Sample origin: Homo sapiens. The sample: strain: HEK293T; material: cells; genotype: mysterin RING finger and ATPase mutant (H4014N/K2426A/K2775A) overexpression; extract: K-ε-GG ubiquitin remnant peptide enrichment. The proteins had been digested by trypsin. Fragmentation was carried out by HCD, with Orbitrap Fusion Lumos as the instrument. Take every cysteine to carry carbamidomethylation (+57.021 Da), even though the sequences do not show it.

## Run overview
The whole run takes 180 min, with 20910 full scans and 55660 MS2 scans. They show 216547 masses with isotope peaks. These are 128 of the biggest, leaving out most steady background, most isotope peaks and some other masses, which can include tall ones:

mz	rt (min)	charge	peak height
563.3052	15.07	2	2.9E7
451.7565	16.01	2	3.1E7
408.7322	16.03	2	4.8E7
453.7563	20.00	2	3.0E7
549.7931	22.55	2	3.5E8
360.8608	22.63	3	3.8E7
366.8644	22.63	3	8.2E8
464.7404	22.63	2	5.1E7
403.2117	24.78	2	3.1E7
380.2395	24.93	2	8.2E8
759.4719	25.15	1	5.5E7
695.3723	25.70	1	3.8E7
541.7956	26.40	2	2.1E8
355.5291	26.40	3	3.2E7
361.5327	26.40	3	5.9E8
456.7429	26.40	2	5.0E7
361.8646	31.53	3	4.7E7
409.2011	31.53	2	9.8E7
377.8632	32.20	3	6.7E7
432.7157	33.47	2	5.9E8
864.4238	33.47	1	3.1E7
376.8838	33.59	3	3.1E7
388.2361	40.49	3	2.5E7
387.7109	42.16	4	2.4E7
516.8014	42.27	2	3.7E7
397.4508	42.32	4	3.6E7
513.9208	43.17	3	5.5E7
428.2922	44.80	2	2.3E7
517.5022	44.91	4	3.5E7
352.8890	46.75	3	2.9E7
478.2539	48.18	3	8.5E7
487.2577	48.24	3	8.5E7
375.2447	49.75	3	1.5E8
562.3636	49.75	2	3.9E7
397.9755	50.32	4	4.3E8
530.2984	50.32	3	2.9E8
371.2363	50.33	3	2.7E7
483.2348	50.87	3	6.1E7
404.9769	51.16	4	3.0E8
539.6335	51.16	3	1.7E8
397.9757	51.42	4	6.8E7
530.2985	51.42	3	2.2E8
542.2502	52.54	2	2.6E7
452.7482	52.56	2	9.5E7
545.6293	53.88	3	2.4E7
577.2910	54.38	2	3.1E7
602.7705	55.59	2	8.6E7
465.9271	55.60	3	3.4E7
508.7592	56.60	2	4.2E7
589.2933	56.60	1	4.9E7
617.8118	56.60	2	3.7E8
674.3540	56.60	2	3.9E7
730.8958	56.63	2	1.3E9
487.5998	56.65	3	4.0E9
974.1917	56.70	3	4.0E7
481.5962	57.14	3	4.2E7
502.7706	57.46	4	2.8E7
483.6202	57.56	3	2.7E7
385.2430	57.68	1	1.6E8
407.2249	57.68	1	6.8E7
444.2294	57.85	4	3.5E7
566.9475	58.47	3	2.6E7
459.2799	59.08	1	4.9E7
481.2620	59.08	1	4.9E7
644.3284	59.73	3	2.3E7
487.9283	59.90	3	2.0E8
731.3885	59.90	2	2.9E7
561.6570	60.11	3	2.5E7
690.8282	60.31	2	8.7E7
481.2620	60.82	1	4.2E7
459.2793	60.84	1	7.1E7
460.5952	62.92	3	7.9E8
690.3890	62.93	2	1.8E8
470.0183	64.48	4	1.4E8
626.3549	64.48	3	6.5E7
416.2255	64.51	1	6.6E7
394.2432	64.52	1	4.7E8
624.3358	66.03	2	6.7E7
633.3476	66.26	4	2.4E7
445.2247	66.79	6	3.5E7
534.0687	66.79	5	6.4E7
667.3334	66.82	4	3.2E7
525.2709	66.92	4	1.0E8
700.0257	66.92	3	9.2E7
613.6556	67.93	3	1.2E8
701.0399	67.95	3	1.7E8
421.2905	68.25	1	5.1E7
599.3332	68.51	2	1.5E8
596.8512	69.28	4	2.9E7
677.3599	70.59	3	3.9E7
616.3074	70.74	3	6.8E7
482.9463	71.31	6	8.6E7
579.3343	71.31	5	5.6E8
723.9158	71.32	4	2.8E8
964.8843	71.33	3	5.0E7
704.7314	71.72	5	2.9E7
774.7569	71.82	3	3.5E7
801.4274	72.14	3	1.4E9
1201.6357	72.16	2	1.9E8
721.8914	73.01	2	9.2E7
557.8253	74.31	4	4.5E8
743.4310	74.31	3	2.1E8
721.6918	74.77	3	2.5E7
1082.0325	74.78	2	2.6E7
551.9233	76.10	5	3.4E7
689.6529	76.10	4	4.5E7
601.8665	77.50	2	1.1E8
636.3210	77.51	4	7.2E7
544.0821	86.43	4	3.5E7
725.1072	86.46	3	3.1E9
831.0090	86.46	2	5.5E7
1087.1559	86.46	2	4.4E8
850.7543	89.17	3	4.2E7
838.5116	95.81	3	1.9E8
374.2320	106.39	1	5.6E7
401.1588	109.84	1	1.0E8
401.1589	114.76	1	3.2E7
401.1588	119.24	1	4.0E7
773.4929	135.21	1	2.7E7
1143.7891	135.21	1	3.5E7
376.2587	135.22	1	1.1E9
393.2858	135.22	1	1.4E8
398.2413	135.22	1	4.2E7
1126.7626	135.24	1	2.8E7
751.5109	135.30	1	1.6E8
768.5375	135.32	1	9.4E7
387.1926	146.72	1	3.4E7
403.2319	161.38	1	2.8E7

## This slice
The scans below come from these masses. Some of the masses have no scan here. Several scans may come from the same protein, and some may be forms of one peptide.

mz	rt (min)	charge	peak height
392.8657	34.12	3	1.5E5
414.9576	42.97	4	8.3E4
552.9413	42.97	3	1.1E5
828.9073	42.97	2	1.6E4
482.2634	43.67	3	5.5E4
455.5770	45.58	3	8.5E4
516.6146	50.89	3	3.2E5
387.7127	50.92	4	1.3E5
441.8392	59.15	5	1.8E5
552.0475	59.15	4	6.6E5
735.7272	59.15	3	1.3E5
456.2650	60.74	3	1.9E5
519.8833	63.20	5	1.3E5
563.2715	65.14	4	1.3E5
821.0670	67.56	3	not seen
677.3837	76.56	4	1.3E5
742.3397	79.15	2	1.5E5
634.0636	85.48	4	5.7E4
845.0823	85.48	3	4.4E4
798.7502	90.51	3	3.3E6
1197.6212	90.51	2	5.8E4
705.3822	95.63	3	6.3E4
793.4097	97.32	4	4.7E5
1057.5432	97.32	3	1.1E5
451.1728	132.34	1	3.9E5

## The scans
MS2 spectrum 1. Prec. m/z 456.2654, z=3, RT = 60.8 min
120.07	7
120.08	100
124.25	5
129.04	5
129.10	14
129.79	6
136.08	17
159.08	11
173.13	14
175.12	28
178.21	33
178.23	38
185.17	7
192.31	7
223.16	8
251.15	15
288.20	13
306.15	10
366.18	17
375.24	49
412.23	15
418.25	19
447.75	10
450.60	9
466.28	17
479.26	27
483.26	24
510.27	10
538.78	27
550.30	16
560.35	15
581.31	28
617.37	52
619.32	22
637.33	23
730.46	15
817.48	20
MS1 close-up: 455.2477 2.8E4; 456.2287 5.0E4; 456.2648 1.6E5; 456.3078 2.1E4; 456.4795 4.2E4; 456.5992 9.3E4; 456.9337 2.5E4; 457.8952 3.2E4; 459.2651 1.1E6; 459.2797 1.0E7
Sequence: HLDLASLK[GG]SIR
Confidence: 99%
Also possible: none found
Peaks accounted for:
120.07	7	unassigned
120.08	100	unassigned
124.25	5	unassigned
129.04	5	unassigned
129.10	14	unassigned
129.79	6	unassigned
136.08	17	unassigned
159.08	11	int AS
173.13	14	unassigned
175.12	28	y1
178.21	33	unassigned
178.23	38	unassigned
185.17	7	unassigned
192.31	7	unassigned
223.16	8	a2
251.15	15	b2
288.20	13	y2
306.15	10	unassigned
366.18	17	b3
375.24	49	y3
412.23	15	unassigned
418.25	19	unassigned
447.75	10	unassigned
450.60	9	p-NH3^3
466.28	17	unassigned
479.26	27	b4
483.26	24	unassigned
510.27	10	unassigned
538.78	27	unassigned
550.30	16	b5
560.35	15	unassigned
581.31	28	unassigned
617.37	52	y4
619.32	22	b6-H2O
637.33	23	b6
730.46	15	y5
817.48	20	y6

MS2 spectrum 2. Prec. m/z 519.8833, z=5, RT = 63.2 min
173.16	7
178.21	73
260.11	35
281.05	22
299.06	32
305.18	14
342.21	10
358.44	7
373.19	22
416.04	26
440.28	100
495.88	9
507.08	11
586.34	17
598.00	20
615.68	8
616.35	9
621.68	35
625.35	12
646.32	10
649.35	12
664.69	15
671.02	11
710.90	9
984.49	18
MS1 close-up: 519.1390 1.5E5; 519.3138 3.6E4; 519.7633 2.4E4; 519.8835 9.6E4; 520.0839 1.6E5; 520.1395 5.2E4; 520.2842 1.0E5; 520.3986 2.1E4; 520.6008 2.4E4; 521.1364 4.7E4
Sequence: VK[GG]MIM[Oxidation]ATNRPDTLDPALLRPGR
Confidence: 80%
Also possible: VK[GG]M[Oxidation]IMATNRPDTLDPALLRPGR (5%)
Peaks accounted for, taking the likeliest candidate:
173.16	7	unassigned
178.21	73	unassigned
260.11	35	unassigned
281.05	22	unassigned
299.06	32	unassigned
305.18	14	unassigned
342.21	10	b2
358.44	7	unassigned
373.19	22	unassigned
416.04	26	unassigned
440.28	100	y8^2
495.88	9	unassigned
507.08	11	p-CH4SO^5
586.34	17	b4
598.00	20	y16^3
615.68	8	unassigned
616.35	9	unassigned
621.68	35	y17^3
625.35	12	unassigned
646.32	10	unassigned
649.35	12	unassigned
664.69	15	unassigned
671.02	11	unassigned
710.90	9	y13^2
984.49	18	unassigned

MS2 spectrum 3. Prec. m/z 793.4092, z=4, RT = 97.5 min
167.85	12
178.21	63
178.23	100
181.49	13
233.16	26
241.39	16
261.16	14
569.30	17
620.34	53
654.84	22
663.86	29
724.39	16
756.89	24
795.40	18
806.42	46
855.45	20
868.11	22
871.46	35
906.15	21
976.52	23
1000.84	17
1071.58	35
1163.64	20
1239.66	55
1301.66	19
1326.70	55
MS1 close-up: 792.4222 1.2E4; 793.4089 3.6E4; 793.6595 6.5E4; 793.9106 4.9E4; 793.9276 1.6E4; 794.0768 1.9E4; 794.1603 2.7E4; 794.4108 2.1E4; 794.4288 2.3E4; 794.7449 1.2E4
Sequence: AVASQLDCNFLK[GG]VVSSSIVDKYIGESAR
Confidence: 90%
Also possible: none found
Peaks accounted for:
167.85	12	unassigned
178.21	63	unassigned
178.23	100	unassigned
181.49	13	unassigned
233.16	26	unassigned
241.39	16	unassigned
261.16	14	unassigned
569.30	17	y10^2
620.34	53	unassigned
654.84	22	unassigned
663.86	29	unassigned
724.39	16	unassigned
756.89	24	unassigned
795.40	18	y7
806.42	46	unassigned
855.45	20	y16^2
868.11	22	unassigned
871.46	35	unassigned
906.15	21	unassigned
976.52	23	y17^2
1000.84	17	y26^3
1071.58	35	unassigned
1163.64	20	y20^2
1239.66	55	unassigned
1301.66	19	unassigned
1326.70	55	b23^2

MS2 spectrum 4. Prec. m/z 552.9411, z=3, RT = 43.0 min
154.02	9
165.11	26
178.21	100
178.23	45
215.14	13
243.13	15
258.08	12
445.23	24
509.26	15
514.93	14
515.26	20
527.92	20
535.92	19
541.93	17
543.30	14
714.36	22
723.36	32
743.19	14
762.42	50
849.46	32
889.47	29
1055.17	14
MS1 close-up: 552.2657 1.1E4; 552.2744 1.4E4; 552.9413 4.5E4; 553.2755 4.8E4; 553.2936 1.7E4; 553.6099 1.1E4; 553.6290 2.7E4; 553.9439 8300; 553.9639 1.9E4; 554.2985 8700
Sequence: NPSDSAVHSPFTK[GG]R
Confidence: 90%
Also possible: none found
Peaks accounted for:
154.02	9	unassigned
165.11	26	unassigned
178.21	100	unassigned
178.23	45	unassigned
215.14	13	unassigned
243.13	15	unassigned
258.08	12	unassigned
445.23	24	unassigned
509.26	15	unassigned
514.93	14	y13^3
515.26	20	y13^3 iso1
527.92	20	unassigned
535.92	19	unassigned
541.93	17	unassigned
543.30	14	y8^2
714.36	22	y12-H2O^2
723.36	32	y12^2
743.19	14	unassigned
762.42	50	y5
849.46	32	y6
889.47	29	unassigned
1055.17	14	unassigned

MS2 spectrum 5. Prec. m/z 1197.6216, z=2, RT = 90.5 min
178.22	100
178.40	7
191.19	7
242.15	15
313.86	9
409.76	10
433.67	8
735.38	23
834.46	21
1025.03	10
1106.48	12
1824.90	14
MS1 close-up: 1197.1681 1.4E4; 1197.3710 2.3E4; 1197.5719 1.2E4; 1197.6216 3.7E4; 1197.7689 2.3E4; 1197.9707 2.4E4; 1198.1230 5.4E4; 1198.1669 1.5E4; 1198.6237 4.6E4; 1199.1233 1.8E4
Sequence: AVASQLDCNFLK[GG]VVSSSIVDK
Confidence: 90%
Also possible: none found
Peaks accounted for:
178.22	100	unassigned
178.40	7	unassigned
191.19	7	unassigned
242.15	15	b3
313.86	9	unassigned
409.76	10	unassigned
433.67	8	unassigned
735.38	23	y7
834.46	21	y8
1025.03	10	unassigned
1106.48	12	b10
1824.90	14	y15

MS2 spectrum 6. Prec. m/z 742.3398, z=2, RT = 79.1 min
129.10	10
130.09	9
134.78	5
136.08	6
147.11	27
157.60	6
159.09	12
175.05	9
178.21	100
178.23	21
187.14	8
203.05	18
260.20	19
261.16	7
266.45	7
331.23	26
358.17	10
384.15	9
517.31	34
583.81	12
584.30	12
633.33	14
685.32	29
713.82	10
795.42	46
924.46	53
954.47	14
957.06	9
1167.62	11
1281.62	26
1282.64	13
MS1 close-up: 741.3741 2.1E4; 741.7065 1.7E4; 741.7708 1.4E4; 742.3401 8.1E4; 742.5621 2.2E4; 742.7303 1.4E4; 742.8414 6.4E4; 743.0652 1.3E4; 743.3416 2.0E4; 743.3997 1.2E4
Sequence: [Acetyl]-CDK[GG]EFMWALK
Confidence: 99%
Also possible: none found
Peaks accounted for:
129.10	10	y1-H2O
130.09	9	y1-NH3
134.78	5	unassigned
136.08	6	unassigned
147.11	27	y1
157.60	6	unassigned
159.09	12	imm(W)
175.05	9	a1
178.21	100	unassigned
178.23	21	unassigned
187.14	8	unassigned
203.05	18	b1
260.20	19	y2
261.16	7	unassigned
266.45	7	unassigned
331.23	26	y3
358.17	10	int DK[GG]
384.15	9	unassigned
517.31	34	y4
583.81	12	y8^2
584.30	12	unassigned
633.33	14	unassigned
685.32	29	unassigned
713.82	10	unassigned
795.42	46	y6
924.46	53	y7
954.47	14	unassigned
957.06	9	unassigned
1167.62	11	unassigned
1281.62	26	y9
1282.64	13	unassigned

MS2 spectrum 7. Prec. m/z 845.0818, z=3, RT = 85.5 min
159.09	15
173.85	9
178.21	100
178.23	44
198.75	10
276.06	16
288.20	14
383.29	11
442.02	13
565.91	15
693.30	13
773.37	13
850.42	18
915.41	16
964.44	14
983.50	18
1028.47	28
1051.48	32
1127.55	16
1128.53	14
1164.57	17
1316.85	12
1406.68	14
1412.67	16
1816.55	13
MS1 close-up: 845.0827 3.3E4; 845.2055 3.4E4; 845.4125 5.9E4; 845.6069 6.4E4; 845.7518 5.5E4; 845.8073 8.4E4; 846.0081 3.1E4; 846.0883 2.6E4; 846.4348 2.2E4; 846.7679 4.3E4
Sequence: HGEIDYEAIVK[GG]LSDGFNGADLR
Confidence: 90%
Also possible: none found
Peaks accounted for:
159.09	15	unassigned
173.85	9	unassigned
178.21	100	unassigned
178.23	44	unassigned
198.75	10	unassigned
276.06	16	unassigned
288.20	14	y2
383.29	11	unassigned
442.02	13	unassigned
565.91	15	unassigned
693.30	13	unassigned
773.37	13	unassigned
850.42	18	unassigned
915.41	16	unassigned
964.44	14	y9
983.50	18	unassigned
1028.47	28	b9
1051.48	32	y10
1127.55	16	b10
1128.53	14	unassigned
1164.57	17	y11
1316.85	12	unassigned
1406.68	14	y12
1412.67	16	unassigned
1816.55	13	unassigned

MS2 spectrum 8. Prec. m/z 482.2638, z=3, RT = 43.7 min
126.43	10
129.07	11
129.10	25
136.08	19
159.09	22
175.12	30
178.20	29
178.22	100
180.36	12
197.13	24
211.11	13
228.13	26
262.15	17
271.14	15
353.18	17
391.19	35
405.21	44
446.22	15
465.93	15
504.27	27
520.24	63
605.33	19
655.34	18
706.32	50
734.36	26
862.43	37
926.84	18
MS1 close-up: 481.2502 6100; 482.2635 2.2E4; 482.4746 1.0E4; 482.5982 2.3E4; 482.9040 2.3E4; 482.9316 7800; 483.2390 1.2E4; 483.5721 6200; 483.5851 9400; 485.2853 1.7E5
Sequence: VQIK[GG]QETIESR
Confidence: 99%
Also possible: none found
Peaks accounted for:
126.43	10	unassigned
129.07	11	unassigned
129.10	25	unassigned
136.08	19	unassigned
159.09	22	unassigned
175.12	30	y1
178.20	29	unassigned
178.22	100	unassigned
180.36	12	unassigned
197.13	24	unassigned
211.11	13	b2-NH3
228.13	26	b2
262.15	17	y2
271.14	15	unassigned
353.18	17	unassigned
391.19	35	y3
405.21	44	unassigned
446.22	15	unassigned
465.93	15	unassigned
504.27	27	y4
520.24	63	unassigned
605.33	19	y5
655.34	18	unassigned
706.32	50	unassigned
734.36	26	y6
862.43	37	y7
926.84	18	unassigned

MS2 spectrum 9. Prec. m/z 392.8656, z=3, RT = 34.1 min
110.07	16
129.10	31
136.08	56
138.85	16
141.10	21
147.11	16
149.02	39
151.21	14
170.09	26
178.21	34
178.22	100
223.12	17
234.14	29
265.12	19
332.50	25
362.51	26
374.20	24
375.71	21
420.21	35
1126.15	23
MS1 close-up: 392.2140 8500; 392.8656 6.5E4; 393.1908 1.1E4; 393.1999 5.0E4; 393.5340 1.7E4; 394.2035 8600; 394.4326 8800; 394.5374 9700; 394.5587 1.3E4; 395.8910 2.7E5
Sequence: unidentified

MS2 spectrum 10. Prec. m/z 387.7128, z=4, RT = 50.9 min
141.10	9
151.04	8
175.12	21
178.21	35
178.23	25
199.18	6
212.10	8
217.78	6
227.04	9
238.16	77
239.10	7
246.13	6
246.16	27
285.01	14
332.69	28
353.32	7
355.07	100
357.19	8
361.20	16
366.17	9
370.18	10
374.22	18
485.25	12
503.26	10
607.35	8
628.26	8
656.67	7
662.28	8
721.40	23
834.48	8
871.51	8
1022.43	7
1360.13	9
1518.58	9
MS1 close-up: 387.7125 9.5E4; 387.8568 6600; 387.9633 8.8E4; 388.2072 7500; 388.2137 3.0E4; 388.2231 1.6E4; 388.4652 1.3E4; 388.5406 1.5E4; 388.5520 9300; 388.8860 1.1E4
Sequence: K[GG]IHIDLPNEQAR
Confidence: 99%
Also possible: none found
Peaks accounted for:
141.10	9	unassigned
151.04	8	unassigned
175.12	21	y1
178.21	35	unassigned
178.23	25	unassigned
199.18	6	unassigned
212.10	8	unassigned
217.78	6	unassigned
227.04	9	unassigned
238.16	77	unassigned
239.10	7	unassigned
246.13	6	unassigned
246.16	27	y2
285.01	14	unassigned
332.69	28	unassigned
353.32	7	unassigned
355.07	100	unassigned
357.19	8	y3-NH3
361.20	16	b5^2
366.17	9	int HID
370.18	10	unassigned
374.22	18	y3
485.25	12	unassigned
503.26	10	y4
607.35	8	unassigned
628.26	8	unassigned
656.67	7	unassigned
662.28	8	unassigned
721.40	23	b5
834.48	8	b6
871.51	8	unassigned
1022.43	7	unassigned
1360.13	9	unassigned
1518.58	9	unassigned

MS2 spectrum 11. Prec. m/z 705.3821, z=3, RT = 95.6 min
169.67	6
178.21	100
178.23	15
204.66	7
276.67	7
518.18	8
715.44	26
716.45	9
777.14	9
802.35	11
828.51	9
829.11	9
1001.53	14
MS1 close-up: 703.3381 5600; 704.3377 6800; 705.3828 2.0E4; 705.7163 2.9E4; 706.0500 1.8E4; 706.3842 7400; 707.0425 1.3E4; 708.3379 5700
Sequence: IDYCHLIEK[GG]LGGLVIEK
Confidence: 60%
Also possible: none found
Peaks accounted for:
169.67	6	unassigned
178.21	100	unassigned
178.23	15	unassigned
204.66	7	unassigned
276.67	7	unassigned
518.18	8	unassigned
715.44	26	y7
716.45	9	unassigned
777.14	9	unassigned
802.35	11	b6
828.51	9	y8
829.11	9	unassigned
1001.53	14	unassigned

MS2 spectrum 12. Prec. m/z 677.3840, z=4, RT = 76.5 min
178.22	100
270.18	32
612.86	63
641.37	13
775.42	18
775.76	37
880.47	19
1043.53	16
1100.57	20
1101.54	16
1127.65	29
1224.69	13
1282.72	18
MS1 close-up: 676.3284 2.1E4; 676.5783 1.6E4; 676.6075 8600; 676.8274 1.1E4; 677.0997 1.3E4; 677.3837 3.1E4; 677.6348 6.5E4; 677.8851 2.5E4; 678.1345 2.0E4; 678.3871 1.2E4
Sequence: VGIIPPK[GG]GCLLYGPPGTGK[GG]TLLAR
Confidence: 35%
Also possible: none found
Peaks accounted for:
178.22	100	unassigned
270.18	32	b3
612.86	63	y11^2
641.37	13	y12^2
775.42	18	y20^3
775.76	37	y20^3 iso1
880.47	19	unassigned
1043.53	16	unassigned
1100.57	20	unassigned
1101.54	16	unassigned
1127.65	29	y10
1224.69	13	unassigned
1282.72	18	unassigned

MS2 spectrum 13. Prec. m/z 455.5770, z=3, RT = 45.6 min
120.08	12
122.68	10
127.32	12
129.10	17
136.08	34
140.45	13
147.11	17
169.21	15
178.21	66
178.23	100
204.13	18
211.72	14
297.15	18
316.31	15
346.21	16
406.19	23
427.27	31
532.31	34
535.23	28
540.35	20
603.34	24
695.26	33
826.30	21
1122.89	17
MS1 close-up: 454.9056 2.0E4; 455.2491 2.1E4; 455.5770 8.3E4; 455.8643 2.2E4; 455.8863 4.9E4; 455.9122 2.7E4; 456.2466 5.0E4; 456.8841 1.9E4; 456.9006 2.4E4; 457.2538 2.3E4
Sequence: NEK[GG]YLASVAAGK
Confidence: 90%
Also possible: none found
Peaks accounted for:
120.08	12	unassigned
122.68	10	unassigned
127.32	12	unassigned
129.10	17	y1-H2O
136.08	34	imm(Y)
140.45	13	unassigned
147.11	17	y1
169.21	15	unassigned
178.21	66	unassigned
178.23	100	unassigned
204.13	18	y2
211.72	14	unassigned
297.15	18	unassigned
316.31	15	unassigned
346.21	16	y4
406.19	23	unassigned
427.27	31	unassigned
532.31	34	y6
535.23	28	unassigned
540.35	20	unassigned
603.34	24	y7
695.26	33	unassigned
826.30	21	unassigned
1122.89	17	unassigned

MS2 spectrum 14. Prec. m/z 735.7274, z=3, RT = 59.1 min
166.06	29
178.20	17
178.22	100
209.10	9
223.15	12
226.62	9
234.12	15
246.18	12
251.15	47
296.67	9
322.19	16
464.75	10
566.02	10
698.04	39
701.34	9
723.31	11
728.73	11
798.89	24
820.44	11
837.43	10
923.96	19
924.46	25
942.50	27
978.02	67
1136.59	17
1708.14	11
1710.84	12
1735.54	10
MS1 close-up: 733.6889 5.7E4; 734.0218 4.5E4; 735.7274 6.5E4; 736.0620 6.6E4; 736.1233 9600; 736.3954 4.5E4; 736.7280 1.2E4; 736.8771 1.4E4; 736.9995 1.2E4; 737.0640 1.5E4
Sequence: IHAGPITK[GG]HGEIDYEAIVK
Confidence: 90%
Also possible: none found
Peaks accounted for:
166.06	29	unassigned
178.20	17	unassigned
178.22	100	unassigned
209.10	9	unassigned
223.15	12	a2
226.62	9	unassigned
234.12	15	unassigned
246.18	12	y2
251.15	47	b2
296.67	9	unassigned
322.19	16	b3
464.75	10	unassigned
566.02	10	unassigned
698.04	39	y18^3
701.34	9	unassigned
723.31	11	unassigned
728.73	11	unassigned
798.89	24	unassigned
820.44	11	unassigned
837.43	10	y7
923.96	19	b16^2
924.46	25	b16^2 iso1
942.50	27	y16^2
978.02	67	y17^2
1136.59	17	y10
1708.14	11	unassigned
1710.84	12	unassigned
1735.54	10	unassigned

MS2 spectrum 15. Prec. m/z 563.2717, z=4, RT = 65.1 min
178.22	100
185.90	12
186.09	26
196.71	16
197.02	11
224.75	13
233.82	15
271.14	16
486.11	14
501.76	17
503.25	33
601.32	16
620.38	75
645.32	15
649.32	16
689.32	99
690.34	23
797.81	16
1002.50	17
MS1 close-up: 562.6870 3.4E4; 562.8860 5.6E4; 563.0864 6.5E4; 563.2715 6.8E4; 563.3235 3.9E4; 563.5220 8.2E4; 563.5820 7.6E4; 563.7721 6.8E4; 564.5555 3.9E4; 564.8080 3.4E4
Sequence: NGDLDEVKDYVAK[GG]GEDVNR
Confidence: 60%
Also possible: none found
Peaks accounted for:
178.22	100	unassigned
185.90	12	unassigned
186.09	26	unassigned
196.71	16	unassigned
197.02	11	unassigned
224.75	13	unassigned
233.82	15	unassigned
271.14	16	unassigned
486.11	14	unassigned
501.76	17	y8^2
503.25	33	y4
601.32	16	unassigned
620.38	75	unassigned
645.32	15	unassigned
649.32	16	unassigned
689.32	99	y6
690.34	23	y11^2
797.81	16	unassigned
1002.50	17	y8

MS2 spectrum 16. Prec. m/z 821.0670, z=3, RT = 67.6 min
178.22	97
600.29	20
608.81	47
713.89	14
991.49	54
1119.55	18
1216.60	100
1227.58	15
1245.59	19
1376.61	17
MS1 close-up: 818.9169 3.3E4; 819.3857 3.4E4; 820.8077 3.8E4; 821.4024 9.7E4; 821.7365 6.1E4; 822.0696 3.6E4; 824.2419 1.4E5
Sequence: DK[GG]GGINLTATCPQSELDAETVK
Confidence: 60%
Also possible: none found
Peaks accounted for:
178.22	97	unassigned
600.29	20	y11-NH3^2
608.81	47	y11^2
713.89	14	unassigned
991.49	54	y9
1119.55	18	y10
1216.60	100	y11
1227.58	15	b11-H2O
1245.59	19	b11
1376.61	17	y12

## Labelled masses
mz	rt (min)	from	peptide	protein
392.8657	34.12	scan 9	no label	-
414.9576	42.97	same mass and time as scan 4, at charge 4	NPSDSAVHSPFTK[GG]R	UBAP2L
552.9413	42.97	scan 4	NPSDSAVHSPFTK[GG]R	UBAP2L
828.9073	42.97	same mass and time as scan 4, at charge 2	NPSDSAVHSPFTK[GG]R	UBAP2L
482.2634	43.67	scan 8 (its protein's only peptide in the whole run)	VQIK[GG]QETIESR	HSF2 (rests on one peptide)
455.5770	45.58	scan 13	NEK[GG]YLASVAAGK	TOPBP1
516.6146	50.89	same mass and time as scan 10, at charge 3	K[GG]IHIDLPNEQAR	PSMC6
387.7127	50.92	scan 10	K[GG]IHIDLPNEQAR	PSMC6
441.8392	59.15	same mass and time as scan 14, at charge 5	IHAGPITK[GG]HGEIDYEAIVK	PSMC6
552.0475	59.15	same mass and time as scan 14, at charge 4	IHAGPITK[GG]HGEIDYEAIVK	PSMC6
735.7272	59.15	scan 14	IHAGPITK[GG]HGEIDYEAIVK	PSMC6
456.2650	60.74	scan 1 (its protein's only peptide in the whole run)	HLDLASLK[GG]SIR	RDH13 (rests on one peptide)
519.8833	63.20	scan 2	VK[GG]MIM[Oxidation]ATNRPDTLDPALLRPGR (site uncertain)	PSMC6
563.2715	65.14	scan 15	NGDLDEVKDYVAK[GG]GEDVNR (uncertain)	MTPN, if the peptide is right
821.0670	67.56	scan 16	DK[GG]GGINLTATCPQSELDAETVK (uncertain)	DRG1, if the peptide is right
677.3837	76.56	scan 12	VGIIPPK[GG]GCLLYGPPGTGK[GG]TLLAR (only a guess)	PSMC6, if the peptide is right
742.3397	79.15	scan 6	[Acetyl]-CDK[GG]EFMWALK	MTPN
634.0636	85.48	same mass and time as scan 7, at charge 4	HGEIDYEAIVK[GG]LSDGFNGADLR	PSMC6
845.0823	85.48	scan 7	HGEIDYEAIVK[GG]LSDGFNGADLR	PSMC6
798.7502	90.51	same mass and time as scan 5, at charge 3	AVASQLDCNFLK[GG]VVSSSIVDK	PSMC6
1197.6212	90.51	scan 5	AVASQLDCNFLK[GG]VVSSSIVDK	PSMC6
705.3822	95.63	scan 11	IDYCHLIEK[GG]LGGLVIEK (uncertain)	TOPBP1, if the peptide is right
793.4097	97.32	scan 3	AVASQLDCNFLK[GG]VVSSSIVDKYIGESAR	PSMC6
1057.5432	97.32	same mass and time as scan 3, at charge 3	AVASQLDCNFLK[GG]VVSSSIVDKYIGESAR	PSMC6
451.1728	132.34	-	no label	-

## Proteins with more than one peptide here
- Scans 2, 3, 5, 7, 10 and 14: 6 peptides of 26S proteasome regulatory subunit 10B (PSMC6, P62333). These scans cover residues 186-213, 273-294, 298-309 and 315-344 of its 389 residues. Scan 12 may belong here too.